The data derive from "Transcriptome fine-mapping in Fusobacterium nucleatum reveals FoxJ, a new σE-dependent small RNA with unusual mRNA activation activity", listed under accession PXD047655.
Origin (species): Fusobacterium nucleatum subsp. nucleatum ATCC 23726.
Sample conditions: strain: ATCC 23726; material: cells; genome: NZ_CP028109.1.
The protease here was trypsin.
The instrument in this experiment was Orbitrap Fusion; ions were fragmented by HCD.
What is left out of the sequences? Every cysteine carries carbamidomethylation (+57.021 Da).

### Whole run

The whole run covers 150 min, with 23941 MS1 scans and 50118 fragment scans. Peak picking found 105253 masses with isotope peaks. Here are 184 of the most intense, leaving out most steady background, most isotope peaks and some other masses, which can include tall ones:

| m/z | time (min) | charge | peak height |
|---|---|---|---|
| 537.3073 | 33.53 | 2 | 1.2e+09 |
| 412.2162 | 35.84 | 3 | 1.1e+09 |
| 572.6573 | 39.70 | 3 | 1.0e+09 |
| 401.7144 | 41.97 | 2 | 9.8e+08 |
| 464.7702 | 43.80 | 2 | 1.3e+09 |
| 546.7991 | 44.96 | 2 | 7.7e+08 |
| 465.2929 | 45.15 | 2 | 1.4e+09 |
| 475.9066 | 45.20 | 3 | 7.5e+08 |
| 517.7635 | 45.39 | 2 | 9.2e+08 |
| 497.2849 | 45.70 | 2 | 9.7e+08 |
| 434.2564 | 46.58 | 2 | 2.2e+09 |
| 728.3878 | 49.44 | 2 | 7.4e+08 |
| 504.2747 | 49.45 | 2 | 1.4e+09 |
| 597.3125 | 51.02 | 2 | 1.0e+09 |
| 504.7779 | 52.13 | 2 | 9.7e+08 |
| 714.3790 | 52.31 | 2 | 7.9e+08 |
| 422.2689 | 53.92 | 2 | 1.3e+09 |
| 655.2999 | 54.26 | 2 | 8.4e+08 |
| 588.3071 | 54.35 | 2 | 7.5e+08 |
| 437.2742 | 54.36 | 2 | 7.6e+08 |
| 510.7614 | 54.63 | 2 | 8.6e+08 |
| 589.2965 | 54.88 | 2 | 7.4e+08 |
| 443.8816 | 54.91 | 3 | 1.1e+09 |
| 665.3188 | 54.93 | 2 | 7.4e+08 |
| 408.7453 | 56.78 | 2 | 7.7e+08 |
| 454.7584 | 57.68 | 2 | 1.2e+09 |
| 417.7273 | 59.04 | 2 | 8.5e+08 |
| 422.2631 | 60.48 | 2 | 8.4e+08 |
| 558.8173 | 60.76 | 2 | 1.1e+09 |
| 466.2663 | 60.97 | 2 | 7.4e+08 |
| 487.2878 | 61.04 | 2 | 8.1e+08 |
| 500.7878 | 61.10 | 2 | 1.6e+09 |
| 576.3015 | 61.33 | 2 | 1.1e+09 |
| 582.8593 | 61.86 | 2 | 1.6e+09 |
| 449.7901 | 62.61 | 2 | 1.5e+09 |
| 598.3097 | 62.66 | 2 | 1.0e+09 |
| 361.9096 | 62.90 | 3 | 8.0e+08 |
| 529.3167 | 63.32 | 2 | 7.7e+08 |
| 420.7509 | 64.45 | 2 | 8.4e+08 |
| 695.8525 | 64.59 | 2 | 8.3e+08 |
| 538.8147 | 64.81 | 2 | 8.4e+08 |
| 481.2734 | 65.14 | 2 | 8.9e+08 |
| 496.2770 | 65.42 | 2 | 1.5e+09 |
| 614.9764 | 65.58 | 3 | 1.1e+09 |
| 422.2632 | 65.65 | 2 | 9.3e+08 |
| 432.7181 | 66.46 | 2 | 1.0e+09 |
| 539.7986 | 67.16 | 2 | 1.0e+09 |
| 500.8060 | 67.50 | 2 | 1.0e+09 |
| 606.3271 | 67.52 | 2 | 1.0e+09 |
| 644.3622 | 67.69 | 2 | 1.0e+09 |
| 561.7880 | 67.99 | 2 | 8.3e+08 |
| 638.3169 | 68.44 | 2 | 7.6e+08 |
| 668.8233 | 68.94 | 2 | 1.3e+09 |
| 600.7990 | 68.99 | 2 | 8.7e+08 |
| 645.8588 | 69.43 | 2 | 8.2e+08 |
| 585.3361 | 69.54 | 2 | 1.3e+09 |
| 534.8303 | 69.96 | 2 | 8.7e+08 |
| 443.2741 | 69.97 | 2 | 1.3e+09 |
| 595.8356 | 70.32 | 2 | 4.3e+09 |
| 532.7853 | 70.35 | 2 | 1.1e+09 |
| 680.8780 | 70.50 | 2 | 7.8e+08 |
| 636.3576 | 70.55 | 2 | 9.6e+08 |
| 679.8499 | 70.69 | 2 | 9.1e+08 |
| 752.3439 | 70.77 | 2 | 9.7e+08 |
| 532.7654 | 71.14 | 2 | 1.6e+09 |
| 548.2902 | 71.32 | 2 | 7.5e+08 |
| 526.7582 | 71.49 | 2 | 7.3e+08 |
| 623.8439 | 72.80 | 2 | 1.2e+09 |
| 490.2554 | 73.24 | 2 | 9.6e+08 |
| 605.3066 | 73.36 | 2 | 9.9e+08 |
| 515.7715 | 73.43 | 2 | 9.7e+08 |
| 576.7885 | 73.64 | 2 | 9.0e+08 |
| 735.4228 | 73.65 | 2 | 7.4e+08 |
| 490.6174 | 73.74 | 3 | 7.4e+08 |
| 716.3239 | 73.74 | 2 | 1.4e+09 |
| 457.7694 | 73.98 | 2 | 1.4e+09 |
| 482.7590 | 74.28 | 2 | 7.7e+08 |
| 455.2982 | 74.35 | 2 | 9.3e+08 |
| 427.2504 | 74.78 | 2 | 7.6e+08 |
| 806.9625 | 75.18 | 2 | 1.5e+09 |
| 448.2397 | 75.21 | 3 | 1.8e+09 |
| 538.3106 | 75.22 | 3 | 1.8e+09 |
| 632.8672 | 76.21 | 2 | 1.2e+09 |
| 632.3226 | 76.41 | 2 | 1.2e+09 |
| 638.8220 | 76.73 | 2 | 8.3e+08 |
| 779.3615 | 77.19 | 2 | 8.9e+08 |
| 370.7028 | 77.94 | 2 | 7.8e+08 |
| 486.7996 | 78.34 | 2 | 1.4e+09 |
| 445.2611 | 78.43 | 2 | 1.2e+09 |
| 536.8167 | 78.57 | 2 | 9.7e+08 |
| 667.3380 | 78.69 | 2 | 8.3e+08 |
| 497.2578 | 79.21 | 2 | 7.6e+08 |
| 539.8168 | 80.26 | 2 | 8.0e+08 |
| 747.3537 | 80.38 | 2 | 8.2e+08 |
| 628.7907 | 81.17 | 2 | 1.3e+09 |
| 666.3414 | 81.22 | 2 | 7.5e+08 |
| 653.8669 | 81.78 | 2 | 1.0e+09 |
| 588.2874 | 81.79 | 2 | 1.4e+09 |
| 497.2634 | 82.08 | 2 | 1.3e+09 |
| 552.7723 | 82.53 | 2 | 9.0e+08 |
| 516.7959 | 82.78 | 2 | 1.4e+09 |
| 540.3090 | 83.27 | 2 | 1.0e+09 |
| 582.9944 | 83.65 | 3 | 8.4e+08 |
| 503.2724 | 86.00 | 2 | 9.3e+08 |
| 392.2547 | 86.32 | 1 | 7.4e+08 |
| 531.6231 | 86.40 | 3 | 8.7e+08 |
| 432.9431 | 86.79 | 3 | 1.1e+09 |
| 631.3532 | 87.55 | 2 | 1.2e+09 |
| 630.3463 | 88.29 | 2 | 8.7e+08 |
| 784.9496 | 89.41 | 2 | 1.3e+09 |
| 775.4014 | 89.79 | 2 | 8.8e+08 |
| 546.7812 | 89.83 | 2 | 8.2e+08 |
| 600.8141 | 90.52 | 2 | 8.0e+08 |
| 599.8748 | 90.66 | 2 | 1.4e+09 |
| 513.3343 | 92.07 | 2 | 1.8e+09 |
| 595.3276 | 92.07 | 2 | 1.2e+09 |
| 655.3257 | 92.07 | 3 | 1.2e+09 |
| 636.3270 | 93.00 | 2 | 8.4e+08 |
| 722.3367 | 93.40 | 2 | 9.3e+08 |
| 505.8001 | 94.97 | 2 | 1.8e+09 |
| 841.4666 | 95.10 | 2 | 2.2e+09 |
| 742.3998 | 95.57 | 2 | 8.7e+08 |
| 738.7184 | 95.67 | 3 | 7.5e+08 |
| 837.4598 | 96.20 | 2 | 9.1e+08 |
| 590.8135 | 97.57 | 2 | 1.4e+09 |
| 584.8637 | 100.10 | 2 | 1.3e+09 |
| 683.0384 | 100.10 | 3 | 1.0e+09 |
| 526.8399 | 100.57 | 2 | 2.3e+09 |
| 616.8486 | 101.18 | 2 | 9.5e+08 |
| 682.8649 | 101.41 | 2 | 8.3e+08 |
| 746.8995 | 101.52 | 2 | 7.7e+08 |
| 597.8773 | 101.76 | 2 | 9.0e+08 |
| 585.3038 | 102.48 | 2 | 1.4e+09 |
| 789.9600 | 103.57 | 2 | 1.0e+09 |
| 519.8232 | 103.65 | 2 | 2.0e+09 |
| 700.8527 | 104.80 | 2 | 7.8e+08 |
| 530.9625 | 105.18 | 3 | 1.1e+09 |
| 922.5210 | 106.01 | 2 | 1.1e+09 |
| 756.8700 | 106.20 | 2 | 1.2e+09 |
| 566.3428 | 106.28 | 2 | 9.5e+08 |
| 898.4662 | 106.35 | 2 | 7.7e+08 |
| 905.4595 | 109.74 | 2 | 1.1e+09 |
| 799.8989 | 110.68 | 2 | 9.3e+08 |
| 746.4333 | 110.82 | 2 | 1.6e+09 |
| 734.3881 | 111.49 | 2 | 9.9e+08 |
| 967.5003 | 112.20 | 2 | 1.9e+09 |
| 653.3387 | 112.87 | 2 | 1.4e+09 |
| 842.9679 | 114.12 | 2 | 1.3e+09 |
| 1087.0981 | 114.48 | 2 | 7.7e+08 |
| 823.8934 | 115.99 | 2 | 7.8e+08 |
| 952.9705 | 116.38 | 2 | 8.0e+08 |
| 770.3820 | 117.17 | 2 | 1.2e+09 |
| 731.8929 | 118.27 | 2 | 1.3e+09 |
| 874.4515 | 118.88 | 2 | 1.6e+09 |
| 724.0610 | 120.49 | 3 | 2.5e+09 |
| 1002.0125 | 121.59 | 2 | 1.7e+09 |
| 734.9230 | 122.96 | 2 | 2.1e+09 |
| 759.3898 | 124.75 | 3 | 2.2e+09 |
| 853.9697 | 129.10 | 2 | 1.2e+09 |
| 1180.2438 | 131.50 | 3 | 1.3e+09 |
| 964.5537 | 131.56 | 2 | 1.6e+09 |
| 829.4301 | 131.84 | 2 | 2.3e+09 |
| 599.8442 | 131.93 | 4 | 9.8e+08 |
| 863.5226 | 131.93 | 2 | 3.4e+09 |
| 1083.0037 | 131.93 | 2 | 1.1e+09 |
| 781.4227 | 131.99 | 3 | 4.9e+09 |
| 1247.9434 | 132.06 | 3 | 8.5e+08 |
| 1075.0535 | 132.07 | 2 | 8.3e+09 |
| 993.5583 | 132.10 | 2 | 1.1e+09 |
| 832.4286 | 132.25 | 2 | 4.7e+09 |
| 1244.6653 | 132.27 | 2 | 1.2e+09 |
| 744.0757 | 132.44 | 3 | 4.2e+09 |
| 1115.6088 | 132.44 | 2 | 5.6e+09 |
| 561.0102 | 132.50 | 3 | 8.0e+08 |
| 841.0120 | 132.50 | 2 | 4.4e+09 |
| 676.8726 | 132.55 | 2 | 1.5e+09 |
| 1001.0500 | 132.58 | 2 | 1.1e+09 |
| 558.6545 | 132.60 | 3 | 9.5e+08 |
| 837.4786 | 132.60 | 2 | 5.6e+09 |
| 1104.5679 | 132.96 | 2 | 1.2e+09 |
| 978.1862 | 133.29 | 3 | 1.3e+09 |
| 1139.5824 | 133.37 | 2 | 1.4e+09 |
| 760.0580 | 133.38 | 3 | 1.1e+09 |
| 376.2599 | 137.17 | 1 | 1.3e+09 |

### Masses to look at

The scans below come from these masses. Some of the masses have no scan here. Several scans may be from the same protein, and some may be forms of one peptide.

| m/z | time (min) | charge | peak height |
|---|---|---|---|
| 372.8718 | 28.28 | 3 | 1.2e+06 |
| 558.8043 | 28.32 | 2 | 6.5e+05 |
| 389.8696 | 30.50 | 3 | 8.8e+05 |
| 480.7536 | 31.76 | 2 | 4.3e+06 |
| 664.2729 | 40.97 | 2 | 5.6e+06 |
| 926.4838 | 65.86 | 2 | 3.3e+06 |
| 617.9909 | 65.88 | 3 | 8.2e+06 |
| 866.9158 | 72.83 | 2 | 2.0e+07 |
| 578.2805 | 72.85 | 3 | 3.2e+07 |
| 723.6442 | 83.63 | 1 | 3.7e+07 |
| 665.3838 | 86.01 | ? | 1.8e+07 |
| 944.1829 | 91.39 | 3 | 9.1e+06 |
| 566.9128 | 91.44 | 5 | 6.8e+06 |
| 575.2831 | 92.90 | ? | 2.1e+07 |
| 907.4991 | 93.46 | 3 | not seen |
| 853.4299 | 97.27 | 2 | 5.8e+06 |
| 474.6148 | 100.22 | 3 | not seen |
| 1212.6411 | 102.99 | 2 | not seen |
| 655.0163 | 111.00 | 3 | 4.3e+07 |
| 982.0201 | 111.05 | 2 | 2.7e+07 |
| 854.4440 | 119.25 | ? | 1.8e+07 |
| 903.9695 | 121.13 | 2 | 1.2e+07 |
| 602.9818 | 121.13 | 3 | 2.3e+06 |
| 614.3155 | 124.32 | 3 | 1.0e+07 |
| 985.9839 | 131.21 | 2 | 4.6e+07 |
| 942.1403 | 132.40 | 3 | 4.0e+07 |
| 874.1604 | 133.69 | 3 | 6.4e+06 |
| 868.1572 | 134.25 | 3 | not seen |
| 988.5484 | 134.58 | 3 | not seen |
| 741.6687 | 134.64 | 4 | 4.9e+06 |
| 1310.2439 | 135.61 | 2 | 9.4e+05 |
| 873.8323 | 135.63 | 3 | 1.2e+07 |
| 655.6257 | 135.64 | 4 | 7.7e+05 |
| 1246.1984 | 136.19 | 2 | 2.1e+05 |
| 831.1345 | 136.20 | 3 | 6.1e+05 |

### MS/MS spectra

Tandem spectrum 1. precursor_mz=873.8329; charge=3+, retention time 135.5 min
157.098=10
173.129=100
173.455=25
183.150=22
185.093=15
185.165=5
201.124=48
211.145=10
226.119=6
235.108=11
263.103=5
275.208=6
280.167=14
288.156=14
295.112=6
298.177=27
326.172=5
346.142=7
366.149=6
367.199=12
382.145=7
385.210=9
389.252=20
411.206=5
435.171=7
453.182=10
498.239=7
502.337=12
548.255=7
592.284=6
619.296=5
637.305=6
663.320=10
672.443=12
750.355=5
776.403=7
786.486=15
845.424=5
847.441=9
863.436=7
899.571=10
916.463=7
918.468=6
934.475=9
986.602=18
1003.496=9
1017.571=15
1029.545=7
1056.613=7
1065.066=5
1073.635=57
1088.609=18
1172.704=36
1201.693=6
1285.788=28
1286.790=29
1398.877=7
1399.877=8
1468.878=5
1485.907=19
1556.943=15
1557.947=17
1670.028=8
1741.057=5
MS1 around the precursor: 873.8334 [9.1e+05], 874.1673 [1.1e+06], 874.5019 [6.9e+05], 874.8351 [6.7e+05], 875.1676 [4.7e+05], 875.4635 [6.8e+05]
Matched peaks: int(SP-CO) 157.098, a2 173.129, int(PL-CO) 183.150, int(SP) 185.093, b2 201.124, int(PL) 211.145, int(YA) 235.108, y2 275.208, int(ISP-H2O) 280.167, b3 288.156, int(MY) 295.112, int(ISP) 298.177, int(MYA) 366.149, b4-H2O 367.199, int(SMY) 382.145, b4 385.210, y3 389.252, int(SMYA) 453.182, y4 502.337, int(PLSMY) 592.284, int(PLSMYA) 663.320, y6 672.443, y7 786.486, y8 899.571, y9 986.602, y10-NH3 1056.613, y10 1073.635, y11 1172.704, y12 1285.788, y12 isotope 1286.790, y13 1398.877, y13 isotope 1399.877, y14-NH3 1468.878, y14 1485.907, y15 1556.943, y15 isotope 1557.947, y16 1670.028, y17 1741.057
Suggested sequence: SISPLSMYALASILVSSLNGLINKK (very high, 99%)

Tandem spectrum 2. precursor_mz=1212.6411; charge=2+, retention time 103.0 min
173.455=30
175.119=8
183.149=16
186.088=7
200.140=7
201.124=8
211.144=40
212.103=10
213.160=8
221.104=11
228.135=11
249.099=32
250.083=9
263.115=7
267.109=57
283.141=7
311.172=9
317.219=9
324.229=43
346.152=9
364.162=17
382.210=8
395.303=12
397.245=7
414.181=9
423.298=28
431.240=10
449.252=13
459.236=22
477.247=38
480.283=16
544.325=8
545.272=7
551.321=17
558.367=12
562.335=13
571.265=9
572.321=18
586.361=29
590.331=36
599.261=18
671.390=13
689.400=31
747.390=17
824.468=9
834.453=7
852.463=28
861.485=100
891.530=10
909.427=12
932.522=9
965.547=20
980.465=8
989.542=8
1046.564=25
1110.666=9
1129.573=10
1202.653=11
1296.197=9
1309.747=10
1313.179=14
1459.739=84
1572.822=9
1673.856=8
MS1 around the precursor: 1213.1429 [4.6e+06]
Matched peaks: int(PL-CO) 183.149, int(GGA) 186.088, int(PL) 211.144, int(PGG) 212.103, int(IV) 213.160, int(GVA) 228.135, b2-H2O 249.099, b2 267.109, int(GGAP) 283.141, int(PGGV) 311.172, y3 317.219, int(PLI) 324.229, b3-H2O 346.152, b3 364.162, int(PGGVA) 382.210, int(PCGV) 414.181, int(PLIV) 423.298, a4 449.252, b4-H2O 459.236, b4 477.247, y4 480.283, int(PGGVAY) 545.272, y5 551.321, a5 562.335, b5-H2O 572.321, int(PLIVY) 586.361, b5 590.331, b6-H2O 671.390, b6 689.400, a7 824.468, b7-H2O 834.453, b7 852.463, y9 861.485, y10 932.522, b8 965.547, y11 989.542, y12 1046.564, y14 1202.653, y16 1459.739, y17 1572.822
Suggested sequence: EHPLIVYIPCGVGGAPGGVAYGLK (very high, 99%)

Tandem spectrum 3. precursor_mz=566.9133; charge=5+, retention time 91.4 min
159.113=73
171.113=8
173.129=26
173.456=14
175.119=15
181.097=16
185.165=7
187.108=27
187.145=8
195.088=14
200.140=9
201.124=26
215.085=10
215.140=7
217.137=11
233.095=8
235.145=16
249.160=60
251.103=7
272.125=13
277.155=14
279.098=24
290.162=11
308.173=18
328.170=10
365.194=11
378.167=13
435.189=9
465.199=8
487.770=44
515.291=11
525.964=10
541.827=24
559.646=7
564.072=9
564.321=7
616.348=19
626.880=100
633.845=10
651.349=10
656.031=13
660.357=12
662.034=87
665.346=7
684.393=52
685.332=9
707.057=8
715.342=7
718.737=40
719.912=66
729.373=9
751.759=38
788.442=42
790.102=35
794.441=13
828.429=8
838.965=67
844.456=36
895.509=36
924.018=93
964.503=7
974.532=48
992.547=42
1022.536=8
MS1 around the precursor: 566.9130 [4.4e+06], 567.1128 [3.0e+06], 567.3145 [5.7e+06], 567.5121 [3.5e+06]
Matched peaks: int(SV-CO) 159.113, int(GI) 171.113, a2 173.129, y1 175.119, int(SV) 187.108, int(IT-CO) 187.145, int(HG) 195.088, b2 201.124, int(IT) 215.140, int(YD-CO) 251.103, int(DVG) 272.125, int(YD) 279.098, int(GIH) 308.173, int(GIHG) 365.194, int(VYD) 378.167, int(YDVG) 435.189, int(SVYD) 465.199, y16+++ 525.964, y11++ 541.827, y17+++ 559.646, y19+++ 616.348, y13++ 626.880, y20+++ 662.034, y14++ 684.393, y22+++ 718.737, y15++ 719.912, y23+++ 751.759, y16++ 788.442, y24+++ 790.102, y17++ 838.965, y25+++ 844.456, y18++ 895.509, y19++ 924.018, y20++ 992.547
Suggested sequence: ISVYDVGIHGITHADGLAVARPSGLVGR (very high, 99%)

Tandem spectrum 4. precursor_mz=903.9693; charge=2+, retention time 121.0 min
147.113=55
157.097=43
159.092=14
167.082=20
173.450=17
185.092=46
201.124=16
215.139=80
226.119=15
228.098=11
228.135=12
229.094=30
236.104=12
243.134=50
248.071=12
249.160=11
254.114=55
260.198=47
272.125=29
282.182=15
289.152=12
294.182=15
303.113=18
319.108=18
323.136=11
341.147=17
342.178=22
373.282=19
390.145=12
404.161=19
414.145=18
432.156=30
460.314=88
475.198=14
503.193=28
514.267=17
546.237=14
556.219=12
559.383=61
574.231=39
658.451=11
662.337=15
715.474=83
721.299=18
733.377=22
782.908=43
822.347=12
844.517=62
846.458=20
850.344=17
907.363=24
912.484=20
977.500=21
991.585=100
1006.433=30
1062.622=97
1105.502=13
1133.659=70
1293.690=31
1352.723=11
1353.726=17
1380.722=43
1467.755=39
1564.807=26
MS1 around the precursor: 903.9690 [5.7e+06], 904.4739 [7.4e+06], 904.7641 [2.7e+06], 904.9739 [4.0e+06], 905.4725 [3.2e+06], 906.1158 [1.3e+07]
Matched peaks: y1 147.113, int(GV) 157.097, int(PS-H2O) 167.082, int(PS) 185.092, int(SL) 201.124, a2 215.139, b2 243.134, int(SC) 248.071, int(PSS-H2O) 254.114, y2 260.198, int(PSS) 272.125, int(CAA) 303.113, int(SCA) 319.108, y3 373.282, int(SCAA) 390.145, int(PSSC) 432.156, y4 460.314, int(PSSCA) 503.193, y5 559.383, int(PSSCAA) 574.231, y6 658.451, y7 715.474, y15++ 782.908, y8 844.517, y9 991.585, y10 1062.622, y11 1133.659, y12 1293.690, y13 1380.722, y14 1467.755, y15 1564.807
Suggested sequence: IEPSSCAAFEGVVSLLK (very high, 99%)

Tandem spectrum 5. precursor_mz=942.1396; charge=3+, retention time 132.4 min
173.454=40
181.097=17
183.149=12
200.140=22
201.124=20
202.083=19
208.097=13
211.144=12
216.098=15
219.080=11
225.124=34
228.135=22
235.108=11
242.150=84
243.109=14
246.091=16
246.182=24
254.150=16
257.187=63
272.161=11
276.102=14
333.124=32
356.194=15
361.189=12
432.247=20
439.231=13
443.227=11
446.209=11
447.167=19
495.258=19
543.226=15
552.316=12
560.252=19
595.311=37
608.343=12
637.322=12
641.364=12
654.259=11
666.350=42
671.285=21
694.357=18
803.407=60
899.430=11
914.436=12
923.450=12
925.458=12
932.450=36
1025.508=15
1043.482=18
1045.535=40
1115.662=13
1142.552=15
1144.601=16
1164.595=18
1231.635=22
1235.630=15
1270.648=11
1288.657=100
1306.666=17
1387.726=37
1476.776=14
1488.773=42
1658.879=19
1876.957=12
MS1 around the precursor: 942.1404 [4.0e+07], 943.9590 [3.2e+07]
Matched peaks: int(NI-CO) 200.140, int(TV) 201.124, int(NS) 202.083, int(SM) 219.080, b2-NH3 225.124, int(NI) 228.135, int(FS) 235.108, b2 242.150, int(QN) 243.109, int(MN) 246.091, y2 246.182, int(GLT-H2O) 254.150, int(GLT) 272.161, int(SMG) 276.102, int(NSM) 333.124, b3 356.194, y4 432.247, b4 443.227, int(SMNI) 446.209, int(NSMN) 447.167, y5 595.311, y6 666.350, b6-NH3 671.285, y7 803.407, y8-H2O 914.436, y8 932.450, y9 1045.535, y10 1144.601, y11 1231.635, y12-H2O 1270.648, y12 1288.657, y13 1387.726, y14 1488.773, y16 1658.879, y18 1876.957
Suggested sequence: LQNSMNIFSMGLTVGSVLEHAYGEVK (very high, 99%)

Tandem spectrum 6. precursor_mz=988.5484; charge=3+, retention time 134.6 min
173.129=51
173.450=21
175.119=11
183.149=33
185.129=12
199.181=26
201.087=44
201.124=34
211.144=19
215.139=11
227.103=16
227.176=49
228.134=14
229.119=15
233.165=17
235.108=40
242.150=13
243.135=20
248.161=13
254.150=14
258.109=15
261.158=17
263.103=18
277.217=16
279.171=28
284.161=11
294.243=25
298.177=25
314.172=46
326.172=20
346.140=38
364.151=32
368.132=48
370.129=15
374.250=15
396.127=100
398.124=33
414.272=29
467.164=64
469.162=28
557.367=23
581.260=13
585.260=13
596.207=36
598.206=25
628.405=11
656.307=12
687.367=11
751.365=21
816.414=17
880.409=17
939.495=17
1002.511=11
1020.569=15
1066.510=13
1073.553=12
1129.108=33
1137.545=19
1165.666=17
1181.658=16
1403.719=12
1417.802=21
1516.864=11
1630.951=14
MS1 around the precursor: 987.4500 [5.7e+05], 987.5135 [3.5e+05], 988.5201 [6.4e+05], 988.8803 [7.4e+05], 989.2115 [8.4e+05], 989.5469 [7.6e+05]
Against scan 1, the neutral mass is about 344.15 Da heavier. The peaks in common include scan 1's b2. Moved by the same mass: scan 1's y10 to 1417.802 (y13 here), y11 to 1516.864 (y14 here).
Matched peaks: a2 173.129, b2 201.124, y2 248.161, y22-NH3++ 1181.658, y13 1417.802, y14 1516.864
Suggested sequence: SISPLSMYALASILVSSLNGLINKKDTK (low, 60%)

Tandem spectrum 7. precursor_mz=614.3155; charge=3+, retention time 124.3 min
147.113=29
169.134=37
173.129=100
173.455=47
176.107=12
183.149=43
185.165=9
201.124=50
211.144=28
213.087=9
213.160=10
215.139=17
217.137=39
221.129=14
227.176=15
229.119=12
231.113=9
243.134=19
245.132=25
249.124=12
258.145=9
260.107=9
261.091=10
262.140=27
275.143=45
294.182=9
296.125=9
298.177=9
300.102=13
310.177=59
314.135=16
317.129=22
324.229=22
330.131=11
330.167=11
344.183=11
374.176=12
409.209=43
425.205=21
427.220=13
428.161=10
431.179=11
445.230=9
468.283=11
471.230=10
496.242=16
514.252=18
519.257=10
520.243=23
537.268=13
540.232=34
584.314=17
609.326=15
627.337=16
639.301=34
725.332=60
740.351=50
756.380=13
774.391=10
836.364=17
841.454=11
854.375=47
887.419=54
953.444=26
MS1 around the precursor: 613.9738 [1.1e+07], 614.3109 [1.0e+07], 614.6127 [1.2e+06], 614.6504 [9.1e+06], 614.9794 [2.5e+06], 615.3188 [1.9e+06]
Matched peaks: y1 147.113, a2 217.137, b2 245.132, int(LSG) 258.145, y2 310.177, int(PIL) 324.229, int(VDD) 330.131, b3 374.176, y3 425.205, int(TVDD) 431.179, int(PILSG) 468.283, b4 471.230, y4 540.232, b5 584.314, y5 639.301, y6 740.351, b8 841.454, y7 887.419
Suggested sequence: LMEPILSGIFTVDDYK (high, 90%)

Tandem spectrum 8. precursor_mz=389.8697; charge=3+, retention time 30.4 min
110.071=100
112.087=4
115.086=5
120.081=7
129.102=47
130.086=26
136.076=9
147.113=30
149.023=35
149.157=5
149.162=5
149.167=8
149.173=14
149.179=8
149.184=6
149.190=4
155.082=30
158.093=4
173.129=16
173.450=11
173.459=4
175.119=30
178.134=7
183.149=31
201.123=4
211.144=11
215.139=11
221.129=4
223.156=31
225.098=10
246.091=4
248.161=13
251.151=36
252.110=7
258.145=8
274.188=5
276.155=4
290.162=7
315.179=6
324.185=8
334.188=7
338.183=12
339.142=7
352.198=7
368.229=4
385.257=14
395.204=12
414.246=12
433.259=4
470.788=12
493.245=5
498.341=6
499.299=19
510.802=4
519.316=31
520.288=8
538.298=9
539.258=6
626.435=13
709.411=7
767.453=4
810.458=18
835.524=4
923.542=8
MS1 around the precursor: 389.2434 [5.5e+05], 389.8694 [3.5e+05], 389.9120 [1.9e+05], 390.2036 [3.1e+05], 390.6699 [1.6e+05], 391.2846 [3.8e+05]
Matched peaks: imm H 110.071, y1-H2O 129.102, y1-NH3 130.086, y1 147.113, a2 223.156, y2 248.161, b2 251.151, b3-H2O 334.188, b6++ 338.183, int(SHN) 339.142, b3 352.198, b7++ 395.204, b4-H2O 433.259, y4 493.245, b5-H2O 520.288, b5 538.298
Suggested sequence: HLTVSHNMTK (very high, 99%)

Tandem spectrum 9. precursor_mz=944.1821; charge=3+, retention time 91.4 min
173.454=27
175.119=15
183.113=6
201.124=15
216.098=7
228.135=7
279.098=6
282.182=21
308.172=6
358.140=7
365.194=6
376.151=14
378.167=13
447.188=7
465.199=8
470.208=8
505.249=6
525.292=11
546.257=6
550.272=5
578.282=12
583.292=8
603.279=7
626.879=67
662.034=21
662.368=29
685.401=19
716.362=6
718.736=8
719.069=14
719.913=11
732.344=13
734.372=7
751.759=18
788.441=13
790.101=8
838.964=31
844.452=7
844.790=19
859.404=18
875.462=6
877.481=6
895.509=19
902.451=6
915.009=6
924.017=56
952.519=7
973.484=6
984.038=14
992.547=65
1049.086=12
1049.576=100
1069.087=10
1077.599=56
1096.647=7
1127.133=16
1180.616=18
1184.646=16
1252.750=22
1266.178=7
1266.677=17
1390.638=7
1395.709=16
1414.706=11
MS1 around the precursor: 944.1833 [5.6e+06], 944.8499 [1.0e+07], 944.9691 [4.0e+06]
Same neutral mass as scan 3, at another charge and at about the same time. Shared peaks include that scan's y13++, y15++, y16++, y17++, y18++, y19++, y20++ and y25+++.
Matched peaks: y1 175.119, b2-H2O 183.113, b2 201.124, int(YD) 279.098, b3-H2O 282.182, int(GIH) 308.172, int(GIHG) 365.194, int(VYD) 378.167, int(SVYD) 465.199, b5 578.282, y13++ 626.879, y7 685.401, b7-H2O 716.362, y15++ 719.913, b7 734.372, y16++ 788.441, y17++ 838.964, y25+++ 844.452, y25+++ isotope 844.790, y26+++ 877.481, y18++ 895.509, y19-H2O++ 915.009, y19++ 924.017, y20-NH3++ 984.038, y20++ 992.547, y21++ 1049.086, y22-NH3++ 1069.087, y22++ 1077.599, y23++ 1127.133, y24++ 1184.646, y13 1252.750, y25++ 1266.178, y25++ isotope 1266.677
Suggested sequence: ISVYDVGIHGITHADGLAVARPSGLVGR (very high, 99%)
Another precursor seems to contribute: EYTVSQMPPLLQNPDR, charge 2, m/z 944.47; its peaks: y8 952.519, y9 1049.576, y10 1180.616, y12 1395.709

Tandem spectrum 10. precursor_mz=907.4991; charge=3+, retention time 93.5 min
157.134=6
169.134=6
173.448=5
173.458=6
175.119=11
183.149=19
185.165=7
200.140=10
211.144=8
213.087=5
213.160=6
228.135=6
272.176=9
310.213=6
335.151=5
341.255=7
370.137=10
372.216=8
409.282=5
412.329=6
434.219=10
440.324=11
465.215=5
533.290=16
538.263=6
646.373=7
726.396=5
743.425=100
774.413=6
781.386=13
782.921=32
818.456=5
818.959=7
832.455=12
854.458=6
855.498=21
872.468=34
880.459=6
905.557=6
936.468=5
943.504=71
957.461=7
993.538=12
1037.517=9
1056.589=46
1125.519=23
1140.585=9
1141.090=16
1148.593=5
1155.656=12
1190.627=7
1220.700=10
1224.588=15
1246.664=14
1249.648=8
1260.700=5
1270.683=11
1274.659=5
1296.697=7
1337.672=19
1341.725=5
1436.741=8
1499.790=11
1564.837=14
Matched peaks: none
Suggested sequence: no peptide assigned

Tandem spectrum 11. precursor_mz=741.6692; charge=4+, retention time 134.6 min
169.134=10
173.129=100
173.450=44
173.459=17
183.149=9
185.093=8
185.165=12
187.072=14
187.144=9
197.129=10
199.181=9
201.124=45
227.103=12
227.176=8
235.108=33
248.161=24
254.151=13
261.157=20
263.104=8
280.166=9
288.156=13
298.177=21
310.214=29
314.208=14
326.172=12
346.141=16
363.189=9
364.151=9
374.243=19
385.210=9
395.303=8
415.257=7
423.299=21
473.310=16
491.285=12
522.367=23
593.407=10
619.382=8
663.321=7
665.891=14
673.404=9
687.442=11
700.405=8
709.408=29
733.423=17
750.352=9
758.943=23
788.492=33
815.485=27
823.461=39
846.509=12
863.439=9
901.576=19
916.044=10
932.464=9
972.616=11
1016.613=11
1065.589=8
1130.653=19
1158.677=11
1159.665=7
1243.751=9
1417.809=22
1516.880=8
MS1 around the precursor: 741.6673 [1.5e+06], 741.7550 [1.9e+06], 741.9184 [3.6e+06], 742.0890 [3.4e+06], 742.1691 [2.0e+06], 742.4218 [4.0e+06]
Against scan 1, this peptide measures about 344.17 Da heavier. The peaks in common include that scan's b2, b3 and b4. Moved by the same mass: scan 1's y2 to 619.382 (y5 here), y3 to 733.423 (y6 here), y4 to 846.509 (y7 here), y6 to 1016.613 (y9 here), y7 to 1130.653 (y10 here).
Matched peaks: a2 173.129, int(SP) 185.093, int(IL-CO) 199.181, b2 201.124, int(IL) 227.176, int(YA) 235.108, y2 248.161, int(ISP-H2O) 280.166, b3 288.156, int(ISP) 298.177, int(SIL) 314.208, y3 363.189, b4 385.210, y4 491.285, y5 619.382, int(PLSMYA) 663.321, y12++ 665.891, y13-H2O++ 700.405, y13++ 709.408, y6 733.423, y14++ 758.943, y15++ 815.485, y7 846.509, b9-H2O 932.464, y9 1016.613, y10 1130.653, y11 1243.751, y13 1417.809, y14 1516.880
Suggested sequence: SISPLSMYALASILVSSLNGLINKKDTK (very high, 99%)

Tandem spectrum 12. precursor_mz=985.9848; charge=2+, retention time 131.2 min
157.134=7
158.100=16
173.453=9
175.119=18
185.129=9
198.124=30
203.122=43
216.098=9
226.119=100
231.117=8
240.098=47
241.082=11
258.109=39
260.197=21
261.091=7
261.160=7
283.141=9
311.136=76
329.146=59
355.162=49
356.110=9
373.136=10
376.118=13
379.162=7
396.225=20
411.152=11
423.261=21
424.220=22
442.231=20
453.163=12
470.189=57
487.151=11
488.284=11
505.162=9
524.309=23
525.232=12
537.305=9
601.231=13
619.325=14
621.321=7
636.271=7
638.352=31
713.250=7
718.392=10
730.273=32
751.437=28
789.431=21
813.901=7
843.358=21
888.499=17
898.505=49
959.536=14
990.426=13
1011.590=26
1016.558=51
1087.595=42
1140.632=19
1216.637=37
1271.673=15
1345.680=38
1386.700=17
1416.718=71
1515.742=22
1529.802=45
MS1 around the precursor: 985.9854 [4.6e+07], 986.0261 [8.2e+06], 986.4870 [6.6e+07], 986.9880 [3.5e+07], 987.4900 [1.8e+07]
Matched peaks: a2 203.122, b2 231.117, y2 260.197, int(PQE) 355.162, int(QED) 373.136, int(EDM) 376.118, int(NTY) 379.162, y3 423.261, int(PQED) 470.189, int(EDME) 505.162, y4 524.309, int(PQEDM) 601.231, y5-NH3 621.321, y5 638.352, int(PQEDME) 730.273, y6 751.437, y7 898.505, y8 1011.590, y9 1140.632, y10 1271.673, y11 1386.700, y12 1515.742
Suggested sequence: MVPQEDMEIFLNTYLK (very high, 99%)
Another precursor seems to contribute: EQAIIAEEAGAVAVMALER, charge 2, m/z 986.02; its peaks: y1 175.119, b2 258.109, b3 329.146, b4 442.231, y4 488.284, y5 619.325, y6 718.392, y7 789.431, y8 888.499, y9 959.536, y10 1016.558, y11 1087.595, y12 1216.637, y13 1345.680, y14 1416.718, y15 1529.802

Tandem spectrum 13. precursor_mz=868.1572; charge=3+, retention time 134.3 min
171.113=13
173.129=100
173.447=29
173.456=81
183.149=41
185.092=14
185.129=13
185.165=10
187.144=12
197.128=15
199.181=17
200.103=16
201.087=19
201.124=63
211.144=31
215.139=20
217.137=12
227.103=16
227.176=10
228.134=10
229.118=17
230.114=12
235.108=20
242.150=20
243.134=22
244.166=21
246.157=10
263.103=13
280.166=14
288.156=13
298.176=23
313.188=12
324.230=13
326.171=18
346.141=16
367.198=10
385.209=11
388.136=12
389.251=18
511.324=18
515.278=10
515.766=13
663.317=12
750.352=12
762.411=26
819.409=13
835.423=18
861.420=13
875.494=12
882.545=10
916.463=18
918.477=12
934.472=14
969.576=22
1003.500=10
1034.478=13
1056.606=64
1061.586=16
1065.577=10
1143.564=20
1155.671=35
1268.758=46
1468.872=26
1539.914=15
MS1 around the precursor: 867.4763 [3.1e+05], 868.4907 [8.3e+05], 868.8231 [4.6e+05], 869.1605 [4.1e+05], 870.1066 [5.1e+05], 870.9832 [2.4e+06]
Matched peaks: a2 173.129, b2 201.124, int(ISP-H2O) 280.166, b3 288.156, int(ISP) 298.176, b4-H2O 367.198, b4 385.209, y3 389.251, int(PLSMYA) 663.317, b8-H2O 861.420, y8 882.545, y9 969.576, y10 1056.606, y11 1155.671, y12 1268.758, y14 1468.872, y15 1539.914
Suggested sequence: SISPLSMYALASILVSSLN[-17.0265]GLINKK (very low, 35%)

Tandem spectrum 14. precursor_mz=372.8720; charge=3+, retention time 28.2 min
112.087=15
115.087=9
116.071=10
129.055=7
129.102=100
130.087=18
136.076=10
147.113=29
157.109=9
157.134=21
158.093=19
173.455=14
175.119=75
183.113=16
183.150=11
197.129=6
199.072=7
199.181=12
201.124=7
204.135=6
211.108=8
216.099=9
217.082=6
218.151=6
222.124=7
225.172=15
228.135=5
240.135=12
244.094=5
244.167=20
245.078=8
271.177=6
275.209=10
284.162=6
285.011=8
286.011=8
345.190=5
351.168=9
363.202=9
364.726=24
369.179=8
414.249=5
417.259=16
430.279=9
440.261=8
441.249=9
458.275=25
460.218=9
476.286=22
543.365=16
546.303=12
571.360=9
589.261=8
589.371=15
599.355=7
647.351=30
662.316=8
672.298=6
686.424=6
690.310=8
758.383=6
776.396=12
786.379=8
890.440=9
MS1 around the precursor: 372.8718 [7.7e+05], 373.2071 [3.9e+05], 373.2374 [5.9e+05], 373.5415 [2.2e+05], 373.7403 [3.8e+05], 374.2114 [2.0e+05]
Matched peaks: imm R-NH3 112.087, y1-H2O 157.109, y1-NH3 158.093, y1 175.119, a2 199.181, y3 417.259, y4 546.303, y5 647.351, y6-H2O 758.383, y6 776.396, y7 890.440
Suggested sequence: ILNETENKR (very high, 99%)

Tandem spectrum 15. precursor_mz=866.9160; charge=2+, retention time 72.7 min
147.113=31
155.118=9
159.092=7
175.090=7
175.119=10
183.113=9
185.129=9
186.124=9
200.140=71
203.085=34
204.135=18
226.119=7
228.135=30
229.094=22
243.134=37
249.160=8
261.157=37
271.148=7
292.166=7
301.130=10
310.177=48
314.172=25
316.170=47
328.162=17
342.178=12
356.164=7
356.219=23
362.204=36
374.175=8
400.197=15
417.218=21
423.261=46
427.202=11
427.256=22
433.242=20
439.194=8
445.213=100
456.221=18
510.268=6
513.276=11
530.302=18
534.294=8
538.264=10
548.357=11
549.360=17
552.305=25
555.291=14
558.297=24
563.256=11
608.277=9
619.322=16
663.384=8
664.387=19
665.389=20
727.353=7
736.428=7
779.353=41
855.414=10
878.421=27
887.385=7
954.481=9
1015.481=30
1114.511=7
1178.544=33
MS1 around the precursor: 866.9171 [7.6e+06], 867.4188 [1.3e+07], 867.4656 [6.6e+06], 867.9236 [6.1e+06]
Matched peaks: y1 147.113, imm W 159.092, y2-H2O 186.124, a2 200.140, y2 204.135, b2 228.135, y3 261.157, int(NNV) 328.162, b3 342.178, y4 362.204, int(VYH) 400.197, y5 433.242, b4-NH3 439.194, b4 456.221, b5-NH3 538.264, b5 555.291, y6 619.322, y7 779.353, b7 855.414, y8 878.421, b8 954.481, y9 1015.481, b9 1114.511, y10 1178.544
Suggested sequence: NINNVYHVCWATGGK (very high, 99%)

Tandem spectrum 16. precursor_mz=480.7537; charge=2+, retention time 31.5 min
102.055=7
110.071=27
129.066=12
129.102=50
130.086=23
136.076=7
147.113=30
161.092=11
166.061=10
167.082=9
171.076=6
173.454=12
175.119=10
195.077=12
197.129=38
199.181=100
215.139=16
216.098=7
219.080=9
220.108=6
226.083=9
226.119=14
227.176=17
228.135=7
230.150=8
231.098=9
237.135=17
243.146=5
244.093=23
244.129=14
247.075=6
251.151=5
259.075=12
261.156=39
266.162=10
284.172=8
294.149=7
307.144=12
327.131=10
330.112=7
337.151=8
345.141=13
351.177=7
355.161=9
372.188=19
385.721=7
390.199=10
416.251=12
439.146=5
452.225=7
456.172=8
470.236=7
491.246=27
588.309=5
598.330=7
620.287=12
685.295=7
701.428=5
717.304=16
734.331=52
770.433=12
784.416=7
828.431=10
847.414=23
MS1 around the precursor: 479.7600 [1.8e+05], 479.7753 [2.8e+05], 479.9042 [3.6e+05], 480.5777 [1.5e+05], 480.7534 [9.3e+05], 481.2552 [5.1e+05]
Relative to scan 14, the neutral mass is about 156.10 Da lighter. Moved by the same mass: scan 14's y3 to 261.156 (y2 here), y4 to 390.199 (y3 here), y5 to 491.246 (y4 here), y6 to 620.287 (y5 here), y7 to 734.331 (y6 here).
Matched peaks: imm E 102.055, y1-H2O 129.102, y1-NH3 130.086, y1 147.113, a2 199.181, int(NE-CO) 216.098, int(NE-H2O) 226.083, b2 227.176, int(LN) 228.135, int(ET) 231.098, y2-H2O 243.146, int(NE) 244.093, y2-NH3 244.129, y2 261.156, int(NET-H2O) 327.131, int(NET) 345.141, y3-H2O 372.188, y3 390.199, y4 491.246, y5 620.287, y6-NH3 717.304, y6 734.331, y7 847.414
Suggested sequence: ILNETENK (very high, 99%)

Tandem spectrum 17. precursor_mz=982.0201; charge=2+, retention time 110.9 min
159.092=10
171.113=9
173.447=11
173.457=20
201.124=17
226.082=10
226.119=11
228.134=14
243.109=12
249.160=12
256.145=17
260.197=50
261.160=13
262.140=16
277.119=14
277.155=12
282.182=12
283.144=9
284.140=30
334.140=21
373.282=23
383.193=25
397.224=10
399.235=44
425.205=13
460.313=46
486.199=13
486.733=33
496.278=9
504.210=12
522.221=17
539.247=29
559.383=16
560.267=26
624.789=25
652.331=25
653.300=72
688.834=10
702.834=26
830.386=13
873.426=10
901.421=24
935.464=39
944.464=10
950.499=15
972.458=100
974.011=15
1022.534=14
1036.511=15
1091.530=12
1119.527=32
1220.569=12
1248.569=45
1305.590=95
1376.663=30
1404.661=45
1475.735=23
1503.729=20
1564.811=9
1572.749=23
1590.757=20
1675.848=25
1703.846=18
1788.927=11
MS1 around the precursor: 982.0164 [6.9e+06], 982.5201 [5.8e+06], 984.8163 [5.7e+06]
Compared with scan 4, the neutral mass is about 156.10 Da heavier. Shared peaks include that scan's y2, y3, y4, y5 and y15. Moved by the same mass: that scan's b2 to 399.235 (b3 here).
Matched peaks: int(SL) 201.124, y2 260.197, int(FE) 277.119, int(FEG) 334.140, y3 373.282, b3 399.235, y4 460.313, b9++ 486.733, y5 559.383, b10++ 560.267, b11++ 624.789, b12++ 653.300, b13++ 702.834, b7 830.386, a8 873.426, b8 901.421, a9 944.464, b9 972.458, a10 1091.530, b10 1119.527, a11 1220.569, b11 1248.569, b12 1305.590, a13 1376.663, b13 1404.661, a14 1475.735, b14 1503.729, y15 1564.811, b15-H2O 1572.749, b15 1590.757, y16-H2O 1675.848, b16 1703.846, y17-H2O 1788.927
Suggested sequence: RIEPSSCAAFEGVVSLLK (very high, 99%)

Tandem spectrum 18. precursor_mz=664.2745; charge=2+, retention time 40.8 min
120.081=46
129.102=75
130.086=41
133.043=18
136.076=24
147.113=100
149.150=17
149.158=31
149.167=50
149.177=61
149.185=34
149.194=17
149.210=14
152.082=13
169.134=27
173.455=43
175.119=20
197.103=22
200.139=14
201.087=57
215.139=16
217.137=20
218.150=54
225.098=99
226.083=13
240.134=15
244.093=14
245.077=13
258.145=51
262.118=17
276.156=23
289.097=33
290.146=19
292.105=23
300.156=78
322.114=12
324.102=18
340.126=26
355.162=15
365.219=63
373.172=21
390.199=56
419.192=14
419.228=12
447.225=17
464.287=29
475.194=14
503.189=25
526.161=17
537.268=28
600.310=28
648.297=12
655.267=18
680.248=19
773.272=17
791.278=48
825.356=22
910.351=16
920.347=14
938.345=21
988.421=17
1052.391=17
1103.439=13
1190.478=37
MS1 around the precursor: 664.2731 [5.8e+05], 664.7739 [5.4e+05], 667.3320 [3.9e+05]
Matched peaks: imm F 120.081, y1-H2O 129.102, y1-NH3 130.086, imm C(cam) 133.043, imm Y 136.076, y1 147.113, a2 197.103, b2 225.098, int(NE-H2O) 226.083, int(NE) 244.093, y2-H2O 258.145, int(FN) 262.118, y2 276.156, int(CQ) 289.097, b3-H2O 322.114, int(YC) 324.102, b3 340.126, y3-NH3 373.172, y3 390.199, a4 475.194, b4 503.189, int(SDYC) 526.161, y4 537.268, y5-NH3 648.297, p-H2O++ 655.267, b6-H2O 773.272, b6 791.278, y6 825.356, a7 910.351, b7 938.345, y7 988.421, b8 1052.391, y8 1103.439, y9 1190.478
Suggested sequence: HSDYCQFNEK (very high, 99%)

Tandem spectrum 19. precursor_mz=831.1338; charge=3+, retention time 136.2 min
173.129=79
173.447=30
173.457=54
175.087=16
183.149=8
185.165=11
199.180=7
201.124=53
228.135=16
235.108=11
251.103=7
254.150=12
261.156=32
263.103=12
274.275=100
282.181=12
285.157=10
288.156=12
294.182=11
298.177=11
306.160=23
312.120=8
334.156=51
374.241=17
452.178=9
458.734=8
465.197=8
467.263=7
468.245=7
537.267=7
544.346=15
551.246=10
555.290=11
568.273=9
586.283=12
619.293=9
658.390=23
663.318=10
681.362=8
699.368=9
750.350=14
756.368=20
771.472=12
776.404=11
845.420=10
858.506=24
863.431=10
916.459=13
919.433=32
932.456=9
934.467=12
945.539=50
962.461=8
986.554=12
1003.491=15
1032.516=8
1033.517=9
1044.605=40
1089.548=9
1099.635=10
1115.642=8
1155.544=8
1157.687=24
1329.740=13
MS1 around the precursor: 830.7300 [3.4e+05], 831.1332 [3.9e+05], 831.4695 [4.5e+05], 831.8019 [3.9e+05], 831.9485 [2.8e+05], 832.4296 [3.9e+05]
Compared with scan 1, the neutral mass is about 128.10 Da lighter. The peaks in common include scan 1's b2 and b3. Moved by the same mass: scan 1's y3 to 261.156 (y2 here), y4 to 374.241 (y3 here), y6 to 544.346 (y5 here), y7 to 658.390 (y6 here), y8 to 771.472 (y7 here).
Matched peaks: a2 173.129, b2 201.124, y2 261.156, int(LNG) 285.157, b3 288.156, int(ISP) 298.177, y3 374.241, y5 544.346, y6 658.390, int(PLSMYA) 663.318, y7 771.472, y8 858.506, b9-H2O 932.456, y9 945.539, y10 1044.605, y11 1157.687
Suggested sequence: SISPLSMYALASILVSSLNGLINK (high, 90%)
Another precursor seems to contribute: QAEASVLFDFADYIYSNNFFK, charge 3, m/z 830.39; its peaks: y2 294.182, y4 555.290, b6 586.283, b7 699.368, y6 756.368, y7 919.433, y8 1032.516

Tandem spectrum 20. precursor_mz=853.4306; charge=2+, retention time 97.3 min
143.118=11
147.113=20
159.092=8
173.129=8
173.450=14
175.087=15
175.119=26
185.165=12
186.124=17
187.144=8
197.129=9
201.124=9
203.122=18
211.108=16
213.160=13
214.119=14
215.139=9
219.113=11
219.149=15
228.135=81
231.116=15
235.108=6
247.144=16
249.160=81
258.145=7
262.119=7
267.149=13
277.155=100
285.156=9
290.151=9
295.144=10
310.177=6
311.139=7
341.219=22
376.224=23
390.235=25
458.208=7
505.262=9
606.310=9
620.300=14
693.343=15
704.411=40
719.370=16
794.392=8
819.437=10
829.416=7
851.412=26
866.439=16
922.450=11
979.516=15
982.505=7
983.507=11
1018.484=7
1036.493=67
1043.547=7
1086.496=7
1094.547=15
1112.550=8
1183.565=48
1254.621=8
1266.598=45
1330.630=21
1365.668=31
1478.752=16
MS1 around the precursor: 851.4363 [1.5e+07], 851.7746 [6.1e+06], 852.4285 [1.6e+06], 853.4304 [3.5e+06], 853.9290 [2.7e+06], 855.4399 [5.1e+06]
Matched peaks: y1 147.113, a2 249.160, int(FGG) 262.119, b2 277.155, b3 376.224, y4 390.235, y5 505.262, y6 606.310, y7 693.343, y8 794.392, y9 851.412, y10 922.450, y12-H2O 1018.484, y12 1036.493, y13 1183.565, y14 1330.630
Suggested sequence: YLVFFGGAGTSTDSGVK (high, 90%)

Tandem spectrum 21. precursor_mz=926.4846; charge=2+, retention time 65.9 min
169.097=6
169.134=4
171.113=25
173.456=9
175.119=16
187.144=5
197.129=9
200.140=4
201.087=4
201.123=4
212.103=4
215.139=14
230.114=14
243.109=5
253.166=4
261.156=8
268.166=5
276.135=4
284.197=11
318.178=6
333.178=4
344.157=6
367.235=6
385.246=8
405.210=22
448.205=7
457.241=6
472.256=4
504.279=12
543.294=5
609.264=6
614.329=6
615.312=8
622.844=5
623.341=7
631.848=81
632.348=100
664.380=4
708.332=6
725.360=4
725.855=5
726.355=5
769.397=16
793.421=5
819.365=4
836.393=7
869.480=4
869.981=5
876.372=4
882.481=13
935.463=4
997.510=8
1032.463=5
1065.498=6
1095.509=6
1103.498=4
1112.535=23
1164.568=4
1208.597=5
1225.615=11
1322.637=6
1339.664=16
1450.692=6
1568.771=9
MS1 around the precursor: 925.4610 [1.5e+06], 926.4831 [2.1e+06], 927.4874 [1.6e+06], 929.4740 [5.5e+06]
Matched peaks: b2 171.113, int(IT-CO) 187.144, int(IT-H2O) 197.129, int(TQ-H2O) 212.103, int(IT) 215.139, int(TQ) 230.114, int(QN) 243.109, y2 261.156, b3 284.197, y3 318.178, int(TQN) 344.157, b4-H2O 367.235, b4 385.246, y4 405.210, int(ITQN) 457.241, y5 504.279, y6-H2O 614.329, y6-NH3 615.312, y13-H2O++ 725.360, y13-NH3++ 725.855, y13-NH3++ isotope 726.355, y7 769.397, y8 882.481, y9 997.510, y10-NH3 1095.509, y10 1112.535, y11-NH3 1208.597, y11 1225.615, y12-NH3 1322.637, y12 1339.664, y13-NH3 1450.692, y14 1568.771
Suggested sequence: AVITQNIDDLHQVSGNK (very high, 99%)

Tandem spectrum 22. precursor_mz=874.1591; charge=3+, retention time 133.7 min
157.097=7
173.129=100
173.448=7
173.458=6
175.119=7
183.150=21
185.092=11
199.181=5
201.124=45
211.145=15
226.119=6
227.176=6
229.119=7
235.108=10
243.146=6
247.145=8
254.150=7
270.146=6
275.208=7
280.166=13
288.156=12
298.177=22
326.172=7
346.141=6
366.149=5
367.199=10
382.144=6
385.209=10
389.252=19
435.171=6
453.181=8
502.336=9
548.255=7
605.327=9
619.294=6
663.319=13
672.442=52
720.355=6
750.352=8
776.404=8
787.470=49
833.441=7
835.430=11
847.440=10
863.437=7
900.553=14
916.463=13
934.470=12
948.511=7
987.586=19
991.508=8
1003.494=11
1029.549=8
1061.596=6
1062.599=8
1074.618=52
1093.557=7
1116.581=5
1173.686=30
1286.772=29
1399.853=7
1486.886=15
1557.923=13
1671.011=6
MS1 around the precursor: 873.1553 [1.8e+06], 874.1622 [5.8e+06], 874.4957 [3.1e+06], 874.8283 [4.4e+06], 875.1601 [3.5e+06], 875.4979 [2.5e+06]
Relative to scan 1, this peptide measures about 0.98 Da heavier. Shared peaks include scan 1's b2, b3, b4, y2, y3, y4 and y6. Moved by the same mass: that scan's y7 to 787.470, y8 to 900.553, y9 to 987.586, y10 to 1074.618, y11 to 1173.686.
Matched peaks: int(SP-CO) 157.097, a2 173.129, int(PL-CO) 183.150, int(SP) 185.092, int(IL-CO) 199.181, b2 201.124, int(PL) 211.145, int(IL) 227.176, int(LN[+0.9840]) 229.119, int(YA) 235.108, int(NK) 243.146, b3-H2O 270.146, y2 275.208, int(ISP-H2O) 280.166, b3 288.156, int(ISP) 298.177, int(MYA) 366.149, b4-H2O 367.199, int(SMY) 382.144, b4 385.209, y3 389.252, int(SMYA) 453.181, y4 502.336, int(PLSMYA) 663.319, y6 672.442, y7 787.470, y8 900.553, y9 987.586, y10 1074.618, b11-H2O 1116.581, y11 1173.686, y12 1286.772, y13 1399.853, y14 1486.886, y15 1557.923, y16 1671.011
Suggested sequence: SISPLSMYALASILVSSLN[+0.9840]GLINKK (very high, 99%)

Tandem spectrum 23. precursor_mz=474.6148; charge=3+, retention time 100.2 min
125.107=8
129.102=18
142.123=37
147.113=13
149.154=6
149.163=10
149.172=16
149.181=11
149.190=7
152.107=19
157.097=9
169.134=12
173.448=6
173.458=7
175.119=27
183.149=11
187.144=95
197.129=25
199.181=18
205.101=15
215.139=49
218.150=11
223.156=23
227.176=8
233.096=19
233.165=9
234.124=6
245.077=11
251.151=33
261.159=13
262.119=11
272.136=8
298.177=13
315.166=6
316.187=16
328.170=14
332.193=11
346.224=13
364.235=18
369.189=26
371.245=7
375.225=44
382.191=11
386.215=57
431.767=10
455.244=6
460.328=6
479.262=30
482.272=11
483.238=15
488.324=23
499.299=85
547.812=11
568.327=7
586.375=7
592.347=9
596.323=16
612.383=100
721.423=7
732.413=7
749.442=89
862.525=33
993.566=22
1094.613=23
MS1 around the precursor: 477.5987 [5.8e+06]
Matched peaks: y1 175.119, a2 187.144, b2-H2O 197.129, int(IL-CO) 199.181, int(TM-CO) 205.101, b2 215.139, int(LH-CO) 223.156, int(IL) 227.176, int(TM) 233.096, int(LH) 251.151, y2-NH3 272.136, int(TIT-H2O) 298.177, int(TIT) 316.187, int(LHI) 364.235, y3-NH3 369.189, y6++ 375.225, int(MLH) 382.191, y3 386.215, y7++ 431.767, y4-NH3 482.272, int(TMLH) 483.238, y4 499.299, y9++ 547.812, y5 612.383, y6-NH3 732.413, y6 749.442, y7 862.525, y8 993.566, y9 1094.613
Suggested sequence: LTITMLHILPNR (very high, 99%)
Another precursor seems to contribute: KFLVVDEIFNAK, charge 3, m/z 474.94; its peaks: y1 147.113, y2 218.150, y3 332.193, y4 479.262, b4 488.324, y5 592.347

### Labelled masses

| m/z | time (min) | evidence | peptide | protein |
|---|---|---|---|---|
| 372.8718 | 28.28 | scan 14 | ILNETENKR | dsdA |
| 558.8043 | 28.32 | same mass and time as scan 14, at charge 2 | ILNETENKR | dsdA |
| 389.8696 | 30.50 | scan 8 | HLTVSHNMTK | Uncharacterized protein (D5RD39) |
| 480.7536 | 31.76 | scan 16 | ILNETENK | dsdA |
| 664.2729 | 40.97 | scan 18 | HSDYCQFNEK | Uncharacterized protein (D5RD39) |
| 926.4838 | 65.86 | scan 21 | AVITQNIDDLHQVSGNK | cobB |
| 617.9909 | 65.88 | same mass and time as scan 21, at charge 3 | AVITQNIDDLHQVSGNK | cobB |
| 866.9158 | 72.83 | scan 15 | NINNVYHVCWATGGK | dsdA |
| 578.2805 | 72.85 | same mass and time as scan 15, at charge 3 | NINNVYHVCWATGGK | dsdA |
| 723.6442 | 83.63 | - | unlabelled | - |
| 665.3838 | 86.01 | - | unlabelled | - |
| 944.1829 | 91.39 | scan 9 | ISVYDVGIHGITHADGLAVARPSGLVGR | dsdA |
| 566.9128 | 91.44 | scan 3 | ISVYDVGIHGITHADGLAVARPSGLVGR | dsdA |
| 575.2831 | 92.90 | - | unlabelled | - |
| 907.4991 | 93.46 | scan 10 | unlabelled | - |
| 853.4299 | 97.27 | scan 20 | YLVFFGGAGTSTDSGVK | cobB |
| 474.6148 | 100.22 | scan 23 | LTITMLHILPNR | Uncharacterized protein (D5RD39) |
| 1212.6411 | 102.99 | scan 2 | EHPLIVYIPCGVGGAPGGVAYGLK | dsdA |
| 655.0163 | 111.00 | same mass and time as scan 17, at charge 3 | RIEPSSCAAFEGVVSLLK | dsdA |
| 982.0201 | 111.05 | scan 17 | RIEPSSCAAFEGVVSLLK | dsdA |
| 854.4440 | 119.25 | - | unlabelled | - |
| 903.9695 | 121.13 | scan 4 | IEPSSCAAFEGVVSLLK | dsdA |
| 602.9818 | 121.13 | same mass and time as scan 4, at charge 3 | IEPSSCAAFEGVVSLLK | dsdA |
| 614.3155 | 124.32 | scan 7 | LMEPILSGIFTVDDYK | dsdA |
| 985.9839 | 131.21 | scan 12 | MVPQEDMEIFLNTYLK | dsdA |
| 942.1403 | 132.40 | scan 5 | LQNSMNIFSMGLTVGSVLEHAYGEVK | Uncharacterized protein (D5RD39) |
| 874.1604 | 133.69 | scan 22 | SISPLSMYALASILVSSLN[+0.9840]GLINKK | Uncharacterized protein (D5RD39) |
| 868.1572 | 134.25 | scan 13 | SISPLSMYALASILVSSLN[-17.0265]GLINKK (only a guess) | Uncharacterized protein (D5RD39), if the peptide is right |
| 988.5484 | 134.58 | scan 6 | SISPLSMYALASILVSSLNGLINKKDTK (uncertain) | Uncharacterized protein (D5RD39), if the peptide is right |
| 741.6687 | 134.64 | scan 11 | SISPLSMYALASILVSSLNGLINKKDTK | Uncharacterized protein (D5RD39) |
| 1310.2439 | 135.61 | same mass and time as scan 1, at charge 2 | SISPLSMYALASILVSSLNGLINKK | Uncharacterized protein (D5RD39) |
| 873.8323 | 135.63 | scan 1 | SISPLSMYALASILVSSLNGLINKK | Uncharacterized protein (D5RD39) |
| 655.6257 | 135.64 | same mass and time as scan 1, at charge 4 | SISPLSMYALASILVSSLNGLINKK | Uncharacterized protein (D5RD39) |
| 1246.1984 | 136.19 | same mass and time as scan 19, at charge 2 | SISPLSMYALASILVSSLNGLINK | Uncharacterized protein (D5RD39) |
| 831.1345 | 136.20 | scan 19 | SISPLSMYALASILVSSLNGLINK | Uncharacterized protein (D5RD39) |

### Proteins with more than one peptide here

- Scans 1, 5, 8, 11, 18, 19, 22 and 23: 7 peptides of Uncharacterized protein (HMPREF0397_1124, D5RD39). These scans cover residues 4-15, 93-146, 185-194 and 234-243 of its 250 residues. Scans 6 and 13 may belong here too.
- Scans 2, 3, 4, 7, 9, 12, 14, 15, 16 and 17: 9 peptides of Probable D-serine dehydratase (dsdA, Q8RFX6). These scans cover residues 266-289, 321-364, 371-396 and 411-441 of its 441 residues.
- Scans 20 and 21: 2 peptides of NAD-dependent protein deacetylase (cobB, D5RD33). These scans cover residues 21-37 and 105-121 of its 252 residues.